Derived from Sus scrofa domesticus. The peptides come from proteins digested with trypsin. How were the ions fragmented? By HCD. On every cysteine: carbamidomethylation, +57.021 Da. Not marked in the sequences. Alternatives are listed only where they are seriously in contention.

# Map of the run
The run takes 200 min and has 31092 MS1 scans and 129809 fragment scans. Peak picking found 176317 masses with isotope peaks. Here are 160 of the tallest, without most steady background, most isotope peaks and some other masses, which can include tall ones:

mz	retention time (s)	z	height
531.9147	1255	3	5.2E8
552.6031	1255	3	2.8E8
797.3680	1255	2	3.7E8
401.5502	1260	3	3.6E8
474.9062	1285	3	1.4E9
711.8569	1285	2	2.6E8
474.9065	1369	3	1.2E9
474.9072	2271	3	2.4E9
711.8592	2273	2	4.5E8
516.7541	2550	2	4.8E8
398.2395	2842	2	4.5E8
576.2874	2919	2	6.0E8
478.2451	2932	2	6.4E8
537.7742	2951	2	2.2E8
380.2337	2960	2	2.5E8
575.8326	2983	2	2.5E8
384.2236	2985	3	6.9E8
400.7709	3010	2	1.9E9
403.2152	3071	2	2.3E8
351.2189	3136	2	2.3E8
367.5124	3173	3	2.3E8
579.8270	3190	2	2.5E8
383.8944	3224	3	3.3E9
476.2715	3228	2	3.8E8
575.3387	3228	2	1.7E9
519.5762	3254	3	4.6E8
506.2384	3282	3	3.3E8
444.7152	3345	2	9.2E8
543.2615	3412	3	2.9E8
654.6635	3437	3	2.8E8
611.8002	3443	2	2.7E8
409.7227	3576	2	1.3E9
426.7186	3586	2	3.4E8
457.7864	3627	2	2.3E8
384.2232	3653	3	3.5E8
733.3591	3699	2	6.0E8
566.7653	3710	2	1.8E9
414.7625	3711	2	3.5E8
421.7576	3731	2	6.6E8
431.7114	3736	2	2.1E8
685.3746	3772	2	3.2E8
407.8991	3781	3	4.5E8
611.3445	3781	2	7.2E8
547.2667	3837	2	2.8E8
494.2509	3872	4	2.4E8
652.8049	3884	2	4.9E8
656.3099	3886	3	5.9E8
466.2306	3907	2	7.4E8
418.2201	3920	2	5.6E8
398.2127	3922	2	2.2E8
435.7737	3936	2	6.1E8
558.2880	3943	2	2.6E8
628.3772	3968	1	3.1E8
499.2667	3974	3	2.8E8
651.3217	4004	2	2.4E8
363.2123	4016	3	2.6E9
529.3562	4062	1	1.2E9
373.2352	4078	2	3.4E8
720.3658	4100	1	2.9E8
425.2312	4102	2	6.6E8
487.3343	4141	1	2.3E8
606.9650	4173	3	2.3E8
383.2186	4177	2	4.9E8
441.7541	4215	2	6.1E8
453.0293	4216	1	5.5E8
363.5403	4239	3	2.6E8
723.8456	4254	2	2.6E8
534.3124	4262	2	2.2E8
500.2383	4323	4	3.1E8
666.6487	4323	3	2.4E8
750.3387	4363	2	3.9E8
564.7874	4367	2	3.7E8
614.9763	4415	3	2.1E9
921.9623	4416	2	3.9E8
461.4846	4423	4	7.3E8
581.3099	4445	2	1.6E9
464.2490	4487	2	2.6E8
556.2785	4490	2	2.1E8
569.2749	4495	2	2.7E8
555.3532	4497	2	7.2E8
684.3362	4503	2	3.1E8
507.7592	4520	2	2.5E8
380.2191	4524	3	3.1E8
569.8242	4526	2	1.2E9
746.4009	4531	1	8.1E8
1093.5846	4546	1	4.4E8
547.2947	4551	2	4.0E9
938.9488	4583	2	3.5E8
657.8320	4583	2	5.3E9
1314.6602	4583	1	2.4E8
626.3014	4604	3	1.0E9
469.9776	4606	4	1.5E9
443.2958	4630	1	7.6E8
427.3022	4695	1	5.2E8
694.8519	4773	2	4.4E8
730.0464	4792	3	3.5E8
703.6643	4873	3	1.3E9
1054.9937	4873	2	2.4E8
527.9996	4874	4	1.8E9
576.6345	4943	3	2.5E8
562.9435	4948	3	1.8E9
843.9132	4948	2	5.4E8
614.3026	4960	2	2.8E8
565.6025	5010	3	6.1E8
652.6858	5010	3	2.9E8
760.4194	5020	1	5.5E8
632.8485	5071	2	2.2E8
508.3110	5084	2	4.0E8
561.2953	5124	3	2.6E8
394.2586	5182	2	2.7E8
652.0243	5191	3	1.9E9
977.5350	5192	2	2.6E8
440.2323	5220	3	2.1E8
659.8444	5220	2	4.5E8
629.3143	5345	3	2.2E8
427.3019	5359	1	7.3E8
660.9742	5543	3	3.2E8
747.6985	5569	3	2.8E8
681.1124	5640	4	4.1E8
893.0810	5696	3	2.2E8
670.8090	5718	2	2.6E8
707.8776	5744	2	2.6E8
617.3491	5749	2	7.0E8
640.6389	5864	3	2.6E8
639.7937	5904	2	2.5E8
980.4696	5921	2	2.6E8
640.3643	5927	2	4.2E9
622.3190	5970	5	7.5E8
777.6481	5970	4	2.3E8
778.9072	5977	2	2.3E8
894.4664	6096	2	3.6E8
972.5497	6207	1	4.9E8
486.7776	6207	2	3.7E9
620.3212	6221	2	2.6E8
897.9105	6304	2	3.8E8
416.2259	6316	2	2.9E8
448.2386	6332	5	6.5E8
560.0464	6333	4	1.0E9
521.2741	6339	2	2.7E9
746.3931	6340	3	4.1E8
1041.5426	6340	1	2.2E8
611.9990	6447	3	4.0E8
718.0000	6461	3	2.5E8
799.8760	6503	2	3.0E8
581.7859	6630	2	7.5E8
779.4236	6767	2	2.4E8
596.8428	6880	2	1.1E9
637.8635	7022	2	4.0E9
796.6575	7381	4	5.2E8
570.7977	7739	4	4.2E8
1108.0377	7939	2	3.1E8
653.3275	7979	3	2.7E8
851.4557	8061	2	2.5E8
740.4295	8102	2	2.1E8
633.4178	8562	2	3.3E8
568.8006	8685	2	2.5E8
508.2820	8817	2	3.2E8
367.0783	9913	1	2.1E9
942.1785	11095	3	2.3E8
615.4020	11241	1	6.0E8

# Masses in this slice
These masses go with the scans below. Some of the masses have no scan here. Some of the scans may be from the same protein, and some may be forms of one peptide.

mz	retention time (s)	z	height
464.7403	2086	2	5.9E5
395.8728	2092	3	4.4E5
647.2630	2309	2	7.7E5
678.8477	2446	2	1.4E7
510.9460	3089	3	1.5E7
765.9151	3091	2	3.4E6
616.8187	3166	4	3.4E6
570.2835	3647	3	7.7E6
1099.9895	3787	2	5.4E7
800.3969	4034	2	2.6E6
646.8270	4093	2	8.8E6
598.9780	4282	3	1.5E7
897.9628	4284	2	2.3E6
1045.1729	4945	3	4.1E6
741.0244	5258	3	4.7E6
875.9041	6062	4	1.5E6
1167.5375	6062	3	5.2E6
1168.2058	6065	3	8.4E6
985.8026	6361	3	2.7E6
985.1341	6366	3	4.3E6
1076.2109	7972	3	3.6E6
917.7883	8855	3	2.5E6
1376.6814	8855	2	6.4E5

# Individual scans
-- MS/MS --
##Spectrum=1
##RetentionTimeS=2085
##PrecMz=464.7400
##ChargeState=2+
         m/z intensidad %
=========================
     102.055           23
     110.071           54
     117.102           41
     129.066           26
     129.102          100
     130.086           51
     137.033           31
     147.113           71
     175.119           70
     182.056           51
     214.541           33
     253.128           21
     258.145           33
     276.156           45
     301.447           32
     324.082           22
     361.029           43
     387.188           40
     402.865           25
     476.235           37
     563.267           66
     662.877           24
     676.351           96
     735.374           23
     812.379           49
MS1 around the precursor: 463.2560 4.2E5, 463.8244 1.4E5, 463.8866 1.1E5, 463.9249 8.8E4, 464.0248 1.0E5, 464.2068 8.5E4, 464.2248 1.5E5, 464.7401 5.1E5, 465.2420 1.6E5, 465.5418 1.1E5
Ion assignments: no assignments
Rank 1: unassigned

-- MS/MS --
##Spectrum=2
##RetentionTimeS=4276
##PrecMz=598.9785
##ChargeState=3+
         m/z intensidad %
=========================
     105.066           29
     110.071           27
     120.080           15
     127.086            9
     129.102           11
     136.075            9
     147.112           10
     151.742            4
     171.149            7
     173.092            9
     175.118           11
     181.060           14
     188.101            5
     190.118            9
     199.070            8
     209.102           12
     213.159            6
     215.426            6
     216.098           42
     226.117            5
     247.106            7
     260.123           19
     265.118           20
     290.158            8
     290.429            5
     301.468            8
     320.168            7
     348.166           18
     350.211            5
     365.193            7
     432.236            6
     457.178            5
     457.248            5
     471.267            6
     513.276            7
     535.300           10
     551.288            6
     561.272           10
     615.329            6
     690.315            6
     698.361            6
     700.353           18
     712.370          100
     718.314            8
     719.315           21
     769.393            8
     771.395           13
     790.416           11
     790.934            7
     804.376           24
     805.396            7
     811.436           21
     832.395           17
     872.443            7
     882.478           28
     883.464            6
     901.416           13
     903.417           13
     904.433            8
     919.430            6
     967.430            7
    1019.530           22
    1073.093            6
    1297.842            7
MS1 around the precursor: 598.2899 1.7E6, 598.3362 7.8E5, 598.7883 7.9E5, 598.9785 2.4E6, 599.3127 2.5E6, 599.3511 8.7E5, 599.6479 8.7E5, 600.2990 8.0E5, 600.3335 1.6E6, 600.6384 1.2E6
Ion assignments:
175.118 → y1
471.267 → y4
615.329 → y6
712.370 → y7
811.436 → y8
882.478 → y9
1019.530 → y10
790.416 → y16²⁺
216.098 → b2
551.288 → y11-NH3²⁺
199.070 → b2-NH3
188.101 → a2
365.193 → int(AGVH)
110.071 → immonium H
120.080 → immonium F
Rank 1: SQFSVAGVHAVPGSPQAR [very likely]

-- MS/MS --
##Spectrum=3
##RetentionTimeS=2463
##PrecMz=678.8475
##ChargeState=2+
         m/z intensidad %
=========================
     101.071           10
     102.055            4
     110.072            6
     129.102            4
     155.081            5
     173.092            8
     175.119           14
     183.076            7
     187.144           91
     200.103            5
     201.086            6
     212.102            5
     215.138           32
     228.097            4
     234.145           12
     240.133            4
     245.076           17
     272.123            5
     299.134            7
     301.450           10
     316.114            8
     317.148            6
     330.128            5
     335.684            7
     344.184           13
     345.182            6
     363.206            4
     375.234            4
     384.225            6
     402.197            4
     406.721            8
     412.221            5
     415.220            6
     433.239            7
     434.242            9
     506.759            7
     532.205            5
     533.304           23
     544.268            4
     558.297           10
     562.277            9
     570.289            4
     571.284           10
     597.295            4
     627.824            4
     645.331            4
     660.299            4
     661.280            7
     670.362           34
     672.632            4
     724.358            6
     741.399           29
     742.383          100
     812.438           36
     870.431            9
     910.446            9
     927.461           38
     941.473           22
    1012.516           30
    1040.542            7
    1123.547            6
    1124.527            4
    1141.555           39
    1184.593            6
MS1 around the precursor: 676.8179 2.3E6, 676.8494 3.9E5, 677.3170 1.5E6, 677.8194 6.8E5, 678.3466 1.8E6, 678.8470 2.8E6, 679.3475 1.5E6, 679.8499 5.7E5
Ion assignments:
175.119 → y1
558.297 → y5
645.331 → y6
742.383 → y7
927.461 → y9
1040.542 → y10
1184.593 → y12
173.092 → b2
317.148 → b4
155.081 → b2-H2O
212.102 → b3-H2O
299.134 → b4-H2O
412.221 → b5-H2O
597.295 → b7-H2O
272.123 → int(SPS)
101.071 → immonium Q
Rank 1: ATGSLGQPSPSAQR [near certain]
Likely interfering peptide: TIEAEAAHGTVTR/2 at m/z 678.35, with b2 215.138, y3 375.234, b4 415.220, y5 533.304, y6 670.362, y7 741.399, y8 812.438, y9 941.473, y10 1012.516, y11 1141.555

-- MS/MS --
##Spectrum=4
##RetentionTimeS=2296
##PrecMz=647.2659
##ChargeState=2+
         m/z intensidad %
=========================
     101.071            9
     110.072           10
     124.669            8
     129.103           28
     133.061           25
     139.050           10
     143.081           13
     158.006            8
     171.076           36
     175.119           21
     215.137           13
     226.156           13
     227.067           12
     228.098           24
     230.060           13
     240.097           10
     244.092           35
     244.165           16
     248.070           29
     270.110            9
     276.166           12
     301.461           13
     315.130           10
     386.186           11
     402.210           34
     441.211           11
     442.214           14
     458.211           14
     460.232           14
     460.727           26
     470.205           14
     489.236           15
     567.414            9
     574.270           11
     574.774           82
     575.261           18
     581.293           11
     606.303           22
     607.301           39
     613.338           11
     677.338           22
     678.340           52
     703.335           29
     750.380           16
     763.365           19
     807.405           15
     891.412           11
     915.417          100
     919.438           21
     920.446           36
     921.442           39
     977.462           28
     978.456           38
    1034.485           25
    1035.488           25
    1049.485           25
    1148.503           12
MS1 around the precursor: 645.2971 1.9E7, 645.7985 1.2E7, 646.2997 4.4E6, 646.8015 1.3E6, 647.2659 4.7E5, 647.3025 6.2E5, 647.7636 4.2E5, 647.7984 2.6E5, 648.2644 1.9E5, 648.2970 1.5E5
Ion assignments:
175.119 → y1
276.166 → y2
703.335 → y6
915.417 → y8
458.211 → y8²⁺
248.070 → b2
230.060 → b2-H2O
Rank 1: CSMPDNSPETR [likely]

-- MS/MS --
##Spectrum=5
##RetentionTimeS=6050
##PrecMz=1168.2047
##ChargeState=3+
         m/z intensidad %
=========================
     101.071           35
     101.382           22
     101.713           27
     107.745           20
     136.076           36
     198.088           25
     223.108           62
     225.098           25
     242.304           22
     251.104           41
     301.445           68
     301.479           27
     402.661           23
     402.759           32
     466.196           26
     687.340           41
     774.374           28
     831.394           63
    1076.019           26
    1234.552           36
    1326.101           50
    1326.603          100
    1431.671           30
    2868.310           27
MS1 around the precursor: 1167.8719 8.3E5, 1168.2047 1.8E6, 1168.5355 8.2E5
Ion assignments:
687.340 → y6
774.374 → y7
831.394 → y8
1326.101 → y25²⁺
251.104 → b2
466.196 → b4
1326.603 → b25-H2O²⁺
223.108 → a2
225.098 → int(HS)
101.071 → immonium Q
136.076 → immonium Y
Rank 1: SYQSSSPIPAAGSSYHSPDYALQQFGSPESQAR as its M+2 isotope [long shot]; or SYQSSSPIPAAGSSYHSPDYALQ(deam)QFGSPESQAR as its M+1 isotope [long shot]; or SYQSSSPIPAAGSSYHSPDYALQQ(deam)FGSPESQAR as its M+1 isotope [long shot]

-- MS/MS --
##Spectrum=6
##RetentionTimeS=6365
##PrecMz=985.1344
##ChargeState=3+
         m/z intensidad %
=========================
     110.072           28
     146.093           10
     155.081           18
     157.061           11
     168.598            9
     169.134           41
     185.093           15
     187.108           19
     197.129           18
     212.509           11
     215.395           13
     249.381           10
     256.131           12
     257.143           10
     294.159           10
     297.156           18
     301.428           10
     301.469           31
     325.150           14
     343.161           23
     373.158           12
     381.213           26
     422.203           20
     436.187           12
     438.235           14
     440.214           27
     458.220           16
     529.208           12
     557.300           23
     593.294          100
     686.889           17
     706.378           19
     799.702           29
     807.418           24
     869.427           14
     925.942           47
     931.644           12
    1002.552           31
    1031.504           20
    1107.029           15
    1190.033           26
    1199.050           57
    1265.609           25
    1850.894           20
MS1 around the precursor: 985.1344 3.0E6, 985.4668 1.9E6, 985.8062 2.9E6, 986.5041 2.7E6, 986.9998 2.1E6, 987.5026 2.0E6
Ion assignments:
381.213 → y3
593.294 → y5
706.378 → y6
807.418 → y7
1031.504 → y9
1265.609 → y11
1850.894 → y18
925.942 → y18²⁺
1107.029 → y22²⁺
1199.050 → y24²⁺
187.108 → b2
458.220 → b5
557.300 → b6
1190.033 → y24-H2O²⁺
256.131 → b3-H2O
343.161 → b4-H2O
440.214 → b5-H2O
169.134 → int(PV-CO)
185.093 → int(SP)
197.129 → int(PV)
438.235 → int(PVPSG)
110.072 → immonium H
Rank 1: VSSSPVPSGMSSPSGGSTVSFSHTLPDFSK [very likely]

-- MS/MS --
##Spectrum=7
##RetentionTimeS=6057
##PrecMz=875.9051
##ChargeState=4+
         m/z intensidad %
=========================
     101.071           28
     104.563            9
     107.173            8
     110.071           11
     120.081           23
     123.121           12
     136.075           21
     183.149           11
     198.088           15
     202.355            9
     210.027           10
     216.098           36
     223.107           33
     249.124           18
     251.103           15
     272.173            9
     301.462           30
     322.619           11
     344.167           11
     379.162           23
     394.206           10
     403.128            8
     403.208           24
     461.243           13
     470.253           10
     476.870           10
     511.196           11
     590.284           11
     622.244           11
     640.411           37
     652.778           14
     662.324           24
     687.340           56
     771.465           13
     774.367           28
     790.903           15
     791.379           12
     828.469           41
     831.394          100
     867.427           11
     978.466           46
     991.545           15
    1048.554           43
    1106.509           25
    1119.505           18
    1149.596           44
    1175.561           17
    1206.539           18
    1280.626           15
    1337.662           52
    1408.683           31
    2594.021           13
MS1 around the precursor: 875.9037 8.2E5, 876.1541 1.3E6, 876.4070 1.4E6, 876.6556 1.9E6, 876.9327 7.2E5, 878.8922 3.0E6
Ion assignments:
461.243 → y4
590.284 → y5
687.340 → y6
344.167 → y6²⁺
774.367 → y7
831.394 → y8
978.466 → y9
1106.509 → y10
791.379 → y14²⁺
1206.539 → y22²⁺
251.103 → b2
379.162 → b3
622.244 → b6-H2O
223.107 → a2
198.088 → int(AGS-H2O)
216.098 → int(AGS)
101.071 → immonium Q
110.071 → immonium H
120.081 → immonium F
136.075 → immonium Y
Rank 1: SYQSSSPIPAAGSSYHSPDYALQQFGSPESQAR [very likely]

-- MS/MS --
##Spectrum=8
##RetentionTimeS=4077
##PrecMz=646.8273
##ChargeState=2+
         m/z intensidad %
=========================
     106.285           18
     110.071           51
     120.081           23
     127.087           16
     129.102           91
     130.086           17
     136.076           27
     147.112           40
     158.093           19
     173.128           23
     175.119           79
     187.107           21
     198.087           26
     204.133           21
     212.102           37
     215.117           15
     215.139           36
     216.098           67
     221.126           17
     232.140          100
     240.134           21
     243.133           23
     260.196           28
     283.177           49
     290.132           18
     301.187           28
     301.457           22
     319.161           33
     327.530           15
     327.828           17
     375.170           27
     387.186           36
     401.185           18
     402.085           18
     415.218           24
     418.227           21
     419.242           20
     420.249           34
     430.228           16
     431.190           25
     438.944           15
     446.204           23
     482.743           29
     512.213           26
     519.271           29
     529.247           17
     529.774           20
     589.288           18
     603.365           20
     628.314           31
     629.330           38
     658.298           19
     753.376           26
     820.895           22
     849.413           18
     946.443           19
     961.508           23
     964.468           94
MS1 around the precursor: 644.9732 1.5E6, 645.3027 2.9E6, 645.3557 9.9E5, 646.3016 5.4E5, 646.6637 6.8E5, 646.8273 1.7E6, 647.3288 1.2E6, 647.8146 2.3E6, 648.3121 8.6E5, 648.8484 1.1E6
Ion assignments:
147.112 → y1
204.133 → y2
319.161 → y3
418.227 → y4
519.271 → y5
753.376 → y7
964.468 → y9
482.743 → y9²⁺
216.098 → b3
129.102 → y1-H2O
130.086 → y1-NH3
187.107 → y2-NH3
849.413 → y8-H2O
198.087 → b3-H2O
387.186 → int(ATVN(deam))
446.204 → int(PNYA)
136.076 → immonium Y
Rank 1: AGSLPNYATVN(deam)GK [near certain]

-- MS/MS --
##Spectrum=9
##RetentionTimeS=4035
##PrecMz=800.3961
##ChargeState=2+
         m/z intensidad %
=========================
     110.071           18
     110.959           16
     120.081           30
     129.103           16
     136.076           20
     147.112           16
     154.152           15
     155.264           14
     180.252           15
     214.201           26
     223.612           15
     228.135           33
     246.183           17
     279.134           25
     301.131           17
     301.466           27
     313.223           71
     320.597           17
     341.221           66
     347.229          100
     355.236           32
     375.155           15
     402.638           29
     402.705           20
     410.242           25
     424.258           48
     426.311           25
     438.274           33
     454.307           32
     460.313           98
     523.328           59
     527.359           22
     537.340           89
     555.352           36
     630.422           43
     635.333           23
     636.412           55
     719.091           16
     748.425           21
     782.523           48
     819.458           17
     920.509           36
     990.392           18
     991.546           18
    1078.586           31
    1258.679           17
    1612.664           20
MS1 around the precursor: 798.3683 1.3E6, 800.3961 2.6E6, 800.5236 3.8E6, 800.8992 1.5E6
Ion assignments:
147.112 → y1
635.333 → y7
748.425 → y8
819.458 → y9
920.509 → y10
991.546 → y11
1078.586 → y12
129.103 → y1-H2O
120.081 → immonium F
Rank 1: FSGETSATALSATSAAK [very likely]

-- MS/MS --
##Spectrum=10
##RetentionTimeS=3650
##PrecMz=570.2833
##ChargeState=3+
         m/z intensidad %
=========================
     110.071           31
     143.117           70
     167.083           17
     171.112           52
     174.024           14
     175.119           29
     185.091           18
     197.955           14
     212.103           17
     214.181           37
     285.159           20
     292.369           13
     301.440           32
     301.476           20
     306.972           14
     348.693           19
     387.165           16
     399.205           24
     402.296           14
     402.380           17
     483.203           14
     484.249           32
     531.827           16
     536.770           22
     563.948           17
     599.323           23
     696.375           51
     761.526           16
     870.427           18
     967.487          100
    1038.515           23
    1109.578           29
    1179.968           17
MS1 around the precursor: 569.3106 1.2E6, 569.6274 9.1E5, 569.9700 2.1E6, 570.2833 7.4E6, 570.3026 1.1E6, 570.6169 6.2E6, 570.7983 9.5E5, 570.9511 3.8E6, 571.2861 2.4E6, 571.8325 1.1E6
Ion assignments:
175.119 → y1
399.205 → y3
599.323 → y5
696.375 → y6
348.693 → y6²⁺
870.427 → y8
967.487 → y9
484.249 → y9²⁺
1038.515 → y10
1109.578 → y11
171.112 → b2
285.159 → b3
143.117 → a2
185.091 → int(PS)
212.103 → int(NP)
387.165 → int(PSMA)
110.071 → immonium H
Rank 1: AVNPSMAAPSSPSLSHR [near certain]

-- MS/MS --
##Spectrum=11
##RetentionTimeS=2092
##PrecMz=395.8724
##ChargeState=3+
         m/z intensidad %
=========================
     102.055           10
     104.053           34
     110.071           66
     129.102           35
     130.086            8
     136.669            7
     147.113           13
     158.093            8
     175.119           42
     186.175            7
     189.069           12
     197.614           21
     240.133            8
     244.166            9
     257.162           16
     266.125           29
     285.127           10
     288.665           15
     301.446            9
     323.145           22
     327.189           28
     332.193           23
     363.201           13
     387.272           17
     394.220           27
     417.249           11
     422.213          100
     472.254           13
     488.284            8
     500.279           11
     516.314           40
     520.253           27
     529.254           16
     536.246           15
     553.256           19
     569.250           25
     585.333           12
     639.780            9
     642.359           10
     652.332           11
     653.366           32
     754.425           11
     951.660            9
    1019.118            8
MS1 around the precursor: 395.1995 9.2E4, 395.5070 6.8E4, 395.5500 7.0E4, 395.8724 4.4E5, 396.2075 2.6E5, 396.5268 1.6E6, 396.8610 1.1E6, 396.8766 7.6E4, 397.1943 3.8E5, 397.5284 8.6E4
Ion assignments:
175.119 → y1
387.272 → y3
516.314 → y4
653.366 → y5
327.189 → y5²⁺
754.425 → y6
529.254 → y9²⁺
158.093 → y1-NH3
257.162 → y2-NH3
520.253 → y9-H2O²⁺
102.055 → immonium E
104.053 → immonium M
110.071 → immonium H
Rank 1: KGDMTHELVR [near certain]

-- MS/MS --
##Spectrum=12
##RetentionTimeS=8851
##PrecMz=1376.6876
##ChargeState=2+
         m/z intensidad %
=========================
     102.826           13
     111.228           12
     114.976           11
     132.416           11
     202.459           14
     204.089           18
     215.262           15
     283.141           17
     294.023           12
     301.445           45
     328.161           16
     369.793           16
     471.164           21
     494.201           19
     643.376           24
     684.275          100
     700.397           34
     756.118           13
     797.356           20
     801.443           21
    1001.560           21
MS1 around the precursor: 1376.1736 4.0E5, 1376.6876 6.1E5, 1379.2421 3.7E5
Ion assignments:
643.376 → y6
700.397 → y7
801.443 → y8
1001.560 → y10
328.161 → b4
471.164 → b5-NH3
684.275 → b7-NH3
797.356 → b8-NH3
283.141 → int(GPQ)
Rank 1: QGAACNVLFLNSVDMESLTGPQAISK as its M+2 isotope [toss-up]

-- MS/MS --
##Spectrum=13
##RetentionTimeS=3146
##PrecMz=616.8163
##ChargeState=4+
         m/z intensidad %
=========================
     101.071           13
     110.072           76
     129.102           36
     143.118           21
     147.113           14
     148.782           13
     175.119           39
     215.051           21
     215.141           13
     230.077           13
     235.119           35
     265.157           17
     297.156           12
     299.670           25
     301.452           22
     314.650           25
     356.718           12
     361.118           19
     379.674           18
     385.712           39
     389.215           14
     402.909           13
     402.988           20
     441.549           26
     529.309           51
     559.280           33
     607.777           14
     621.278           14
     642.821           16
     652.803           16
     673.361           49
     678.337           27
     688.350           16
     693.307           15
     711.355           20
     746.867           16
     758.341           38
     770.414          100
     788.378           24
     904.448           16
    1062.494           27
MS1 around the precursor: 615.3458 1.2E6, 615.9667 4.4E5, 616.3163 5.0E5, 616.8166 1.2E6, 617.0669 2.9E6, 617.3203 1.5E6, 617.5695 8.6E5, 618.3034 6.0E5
Ion assignments:
175.119 → y1
529.309 → y5
265.157 → y5²⁺
673.361 → y7
770.414 → y8
385.712 → y8²⁺
235.119 → b2
314.650 → b6²⁺
441.549 → b13³⁺
711.355 → b14²⁺
746.867 → b15²⁺
678.337 → b21³⁺
299.670 → y6-H2O²⁺
101.071 → immonium Q
110.072 → immonium H
Rank 1: HPGAHQVSSLHGNVATTPGSPSLGR [very likely]

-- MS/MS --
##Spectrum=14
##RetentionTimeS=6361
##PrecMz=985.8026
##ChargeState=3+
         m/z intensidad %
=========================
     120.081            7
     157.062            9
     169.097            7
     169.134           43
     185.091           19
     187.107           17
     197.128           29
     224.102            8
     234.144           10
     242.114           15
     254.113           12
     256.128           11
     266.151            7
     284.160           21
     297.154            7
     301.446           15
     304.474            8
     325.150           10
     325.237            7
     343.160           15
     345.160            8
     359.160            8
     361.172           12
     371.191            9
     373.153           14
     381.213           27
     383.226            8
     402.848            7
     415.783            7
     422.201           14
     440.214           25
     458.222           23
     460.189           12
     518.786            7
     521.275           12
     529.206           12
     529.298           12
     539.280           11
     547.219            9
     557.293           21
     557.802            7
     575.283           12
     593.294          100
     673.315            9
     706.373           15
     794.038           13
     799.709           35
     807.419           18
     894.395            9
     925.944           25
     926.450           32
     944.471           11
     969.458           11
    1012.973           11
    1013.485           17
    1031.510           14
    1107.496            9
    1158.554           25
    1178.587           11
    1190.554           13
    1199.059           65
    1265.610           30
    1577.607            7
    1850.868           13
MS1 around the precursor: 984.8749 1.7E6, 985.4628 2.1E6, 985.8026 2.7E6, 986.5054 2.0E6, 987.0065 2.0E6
Ion assignments:
234.144 → y2
381.213 → y3
593.294 → y5
297.154 → y5²⁺
706.373 → y6
807.419 → y7
944.471 → y8
1031.510 → y9
1178.587 → y10
1265.610 → y11
1850.868 → y18
925.944 → y18²⁺
969.458 → y19²⁺
1012.973 → y20²⁺
1199.059 → y24²⁺
187.107 → b2
361.172 → b4
458.222 → b5
557.293 → b6
575.283 → y5-H2O
1013.485 → y9-H2O
1190.554 → y24-NH3²⁺
169.097 → b2-H2O
256.128 → b3-H2O
343.160 → b4-H2O
440.214 → b5-H2O
539.280 → b6-H2O
529.298 → a6
169.134 → int(PV-CO)
185.091 → int(SP)
197.128 → int(PV)
224.102 → int(PSG-H2O)
242.114 → int(PSG)
266.151 → int(SPV-H2O)
284.160 → int(SPV)
371.191 → int(SSPV)
373.153 → int(PSGM)
547.219 → int(PSGMSS)
120.081 → immonium F
926.450 → y18²⁺ isotope
Rank 1: VSSSPVPSGMSSPSGGSTVSFSHTLPDFSK as its M+2 isotope [near certain]

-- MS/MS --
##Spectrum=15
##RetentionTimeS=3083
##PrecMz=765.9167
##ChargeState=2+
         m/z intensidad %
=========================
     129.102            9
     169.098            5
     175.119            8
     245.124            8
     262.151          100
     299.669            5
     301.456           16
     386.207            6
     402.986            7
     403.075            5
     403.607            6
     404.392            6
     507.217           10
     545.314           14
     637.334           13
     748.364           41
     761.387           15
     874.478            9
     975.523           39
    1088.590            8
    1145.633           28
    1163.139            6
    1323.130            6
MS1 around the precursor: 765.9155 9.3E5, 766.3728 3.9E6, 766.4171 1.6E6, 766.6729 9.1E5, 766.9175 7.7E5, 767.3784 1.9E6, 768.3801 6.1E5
Ion assignments:
545.314 → y4
761.387 → y6
874.478 → y7
975.523 → y8
1088.590 → y9
1145.633 → y10
386.207 → b4
129.102 → y1-H2O
169.098 → b2-H2O
Rank 1: VSAQGITLTDNQRK [very likely]

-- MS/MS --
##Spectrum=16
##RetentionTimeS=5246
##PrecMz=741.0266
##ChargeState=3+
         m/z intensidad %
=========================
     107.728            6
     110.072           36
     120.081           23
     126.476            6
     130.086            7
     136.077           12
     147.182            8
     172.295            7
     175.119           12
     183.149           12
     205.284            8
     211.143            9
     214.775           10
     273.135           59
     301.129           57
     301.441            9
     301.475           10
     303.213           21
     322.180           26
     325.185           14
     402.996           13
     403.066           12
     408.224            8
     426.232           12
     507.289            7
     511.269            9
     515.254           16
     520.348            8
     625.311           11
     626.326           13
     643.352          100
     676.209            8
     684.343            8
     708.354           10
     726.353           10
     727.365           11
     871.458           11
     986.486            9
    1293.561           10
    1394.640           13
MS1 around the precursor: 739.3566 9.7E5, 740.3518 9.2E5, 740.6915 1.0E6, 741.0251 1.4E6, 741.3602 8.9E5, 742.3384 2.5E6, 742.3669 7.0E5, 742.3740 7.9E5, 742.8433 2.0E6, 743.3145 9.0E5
Ion assignments:
303.213 → y2
643.352 → y5
322.180 → y5²⁺
871.458 → y7
986.486 → y8
1394.640 → y11
301.129 → b2
511.269 → b4
625.311 → b5
726.353 → b6
130.086 → y1-NH3
626.326 → y5-NH3
708.354 → b6-H2O
273.135 → a2
183.149 → int(PL-CO)
211.143 → int(PL)
325.185 → int(PLN)
426.232 → int(PLNT)
110.072 → immonium H
120.081 → immonium F
136.077 → immonium Y
Rank 1: HYPLNTVTFCDLDPQDRK as its M+2 isotope [near certain]

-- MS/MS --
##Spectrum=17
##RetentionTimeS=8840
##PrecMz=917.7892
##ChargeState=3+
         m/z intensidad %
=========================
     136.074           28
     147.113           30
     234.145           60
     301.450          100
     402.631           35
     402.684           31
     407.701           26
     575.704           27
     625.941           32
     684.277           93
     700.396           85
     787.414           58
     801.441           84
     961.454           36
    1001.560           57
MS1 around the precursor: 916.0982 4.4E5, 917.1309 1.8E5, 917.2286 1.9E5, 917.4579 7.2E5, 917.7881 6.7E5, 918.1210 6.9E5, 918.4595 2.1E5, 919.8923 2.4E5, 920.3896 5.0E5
Ion assignments:
147.113 → y1
234.145 → y2
700.396 → y7
801.441 → y8
1001.560 → y10
961.454 → b9
684.277 → b7-NH3
Rank 1: QGAACNVLFLNSVDMESLTGPQAISK as its M+1 isotope [toss-up]

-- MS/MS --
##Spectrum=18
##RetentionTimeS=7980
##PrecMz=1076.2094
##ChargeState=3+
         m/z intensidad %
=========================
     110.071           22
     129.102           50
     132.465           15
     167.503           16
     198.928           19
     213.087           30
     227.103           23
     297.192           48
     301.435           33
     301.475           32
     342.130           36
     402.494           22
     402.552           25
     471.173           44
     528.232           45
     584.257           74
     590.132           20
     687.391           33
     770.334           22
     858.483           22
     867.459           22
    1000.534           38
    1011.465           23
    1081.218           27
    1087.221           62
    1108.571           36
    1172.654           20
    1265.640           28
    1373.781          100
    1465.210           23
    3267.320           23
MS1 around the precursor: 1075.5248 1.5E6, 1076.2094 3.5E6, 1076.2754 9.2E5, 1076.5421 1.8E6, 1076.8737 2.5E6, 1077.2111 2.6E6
Ion assignments:
867.459 → y7
1373.781 → y12
687.391 → y12²⁺
1000.534 → y18²⁺
1108.571 → y20²⁺
1265.640 → y22²⁺
584.257 → b5
1011.465 → b8
297.192 → int(PAK)
342.130 → int(PED)
471.173 → int(PEDE)
528.232 → int(PESVD)
770.334 → int(PEDEIW)
Rank 1: IPEDEIWQSEPESVDVPAKPITTTFLER [toss-up]

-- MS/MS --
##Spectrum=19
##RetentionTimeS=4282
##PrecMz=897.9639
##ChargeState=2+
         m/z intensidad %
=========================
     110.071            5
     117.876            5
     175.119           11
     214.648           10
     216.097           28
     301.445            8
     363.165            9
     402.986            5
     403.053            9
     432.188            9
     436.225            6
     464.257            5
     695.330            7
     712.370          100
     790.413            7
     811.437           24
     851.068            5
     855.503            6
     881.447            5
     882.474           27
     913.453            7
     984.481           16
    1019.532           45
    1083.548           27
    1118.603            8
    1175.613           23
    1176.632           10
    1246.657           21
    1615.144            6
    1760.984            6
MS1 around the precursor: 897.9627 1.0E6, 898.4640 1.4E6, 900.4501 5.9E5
The same neutral mass as scan 2, in a different charge state and at about the same time. The peaks in common include scan 2's b2, y1, y7, y8, y9, y10 and y16²⁺.
Ion assignments:
175.119 → y1
712.370 → y7
811.437 → y8
882.474 → y9
1019.532 → y10
1118.603 → y11
1175.613 → y12
1246.657 → y13
790.413 → y16²⁺
216.097 → b2
363.165 → b3
913.453 → b9
984.481 → b10
1083.548 → b11
432.188 → b4-H2O
110.071 → immonium H
Rank 1: SQFSVAGVHAVPGSPQAR [near certain]

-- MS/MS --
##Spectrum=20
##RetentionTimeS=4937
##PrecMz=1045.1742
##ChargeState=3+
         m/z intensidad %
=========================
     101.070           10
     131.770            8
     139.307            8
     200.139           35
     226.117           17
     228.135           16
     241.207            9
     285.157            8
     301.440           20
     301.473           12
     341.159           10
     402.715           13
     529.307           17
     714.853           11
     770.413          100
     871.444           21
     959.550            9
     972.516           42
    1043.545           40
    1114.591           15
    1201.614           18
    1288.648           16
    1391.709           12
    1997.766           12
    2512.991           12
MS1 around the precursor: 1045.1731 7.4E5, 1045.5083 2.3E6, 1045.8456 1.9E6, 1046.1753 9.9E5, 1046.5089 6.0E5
Ion assignments:
529.307 → y5
770.413 → y8
972.516 → y10
1043.545 → y11
1114.591 → y12
1201.614 → y13
1288.648 → y14
228.135 → b2
341.159 → b3-H2O
714.853 → b15-H2O²⁺
101.070 → a1
200.139 → a2
226.117 → int(PQ)
285.157 → int(NAV)
Rank 1: QVMGPPGPGFHGNAVSSPQSSAATTPGSPSLGR [very likely]

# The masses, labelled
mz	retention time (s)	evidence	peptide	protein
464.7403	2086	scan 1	unknown	-
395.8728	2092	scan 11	KGDMTHELVR	Tensin-1 (A0A8D1R8C1)
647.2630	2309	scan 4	CSMPDNSPETR (uncertain)	Tensin-1 (A0A8D1R8C1), if the peptide is right
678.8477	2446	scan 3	ATGSLGQPSPSAQR	Tensin-1 (A0A8D1R8C1)
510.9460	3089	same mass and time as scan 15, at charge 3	VSAQGITLTDNQRK	Tensin-1 (A0A8D1R8C1)
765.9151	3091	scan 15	VSAQGITLTDNQRK	Tensin-1 (A0A8D1R8C1)
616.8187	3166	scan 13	HPGAHQVSSLHGNVATTPGSPSLGR	Tensin-1 (A0A8D1R8C1)
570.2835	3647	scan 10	AVNPSMAAPSSPSLSHR	Tensin-1 (A0A8D1R8C1)
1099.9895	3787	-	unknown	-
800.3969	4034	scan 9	FSGETSATALSATSAAK	SMTNL2
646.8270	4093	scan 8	AGSLPNYATVN(deam)GK	Tensin-1 (A0A8D1R8C1)
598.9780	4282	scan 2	SQFSVAGVHAVPGSPQAR	Tensin-1 (A0A8D1R8C1)
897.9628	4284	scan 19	SQFSVAGVHAVPGSPQAR	Tensin-1 (A0A8D1R8C1)
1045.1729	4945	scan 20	QVMGPPGPGFHGNAVSSPQSSAATTPGSPSLGR	Tensin-1 (A0A8D1R8C1)
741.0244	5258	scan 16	HYPLNTVTFCDLDPQDRK as its M+2 isotope	Tensin-1 (A0A8D1R8C1)
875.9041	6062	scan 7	SYQSSSPIPAAGSSYHSPDYALQQFGSPESQAR	Tensin-1 (A0A8D1R8C1)
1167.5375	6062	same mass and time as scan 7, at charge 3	SYQSSSPIPAAGSSYHSPDYALQQFGSPESQAR	Tensin-1 (A0A8D1R8C1)
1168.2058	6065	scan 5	SYQSSSPIPAAGSSYHSPDYALQQFGSPESQAR as its M+2 isotope (only a guess)	Tensin-1 (A0A8D1R8C1), if the peptide is right
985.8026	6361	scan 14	VSSSPVPSGMSSPSGGSTVSFSHTLPDFSK as its M+2 isotope	Tensin-1 (A0A8D1R8C1)
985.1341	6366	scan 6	VSSSPVPSGMSSPSGGSTVSFSHTLPDFSK	Tensin-1 (A0A8D1R8C1)
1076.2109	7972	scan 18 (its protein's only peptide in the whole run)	IPEDEIWQSEPESVDVPAKPITTTFLER (uncertain)	Amine oxidase (A0A480TPN3), if the peptide is right (rests on one peptide)
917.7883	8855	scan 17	QGAACNVLFLNSVDMESLTGPQAISK as its M+1 isotope (uncertain)	Tensin-1 (A0A8D1R8C1), if the peptide is right
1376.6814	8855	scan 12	QGAACNVLFLNSVDMESLTGPQAISK as its M+2 isotope (uncertain)	Tensin-1 (A0A8D1R8C1), if the peptide is right

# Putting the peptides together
- Scans 2, 3, 6, 7, 8, 10, 11, 13, 14, 15, 16, 19 and 20: 11 peptides of Tensin-1 (A0A8D1R8C1). These scans cover residues 1147-1211, 1229-1303, 1427-1469, 1546-1555, 1671-1684 and 1690-1707 of its 1765 residues. Scans 4, 5, 12 and 17 may belong here too.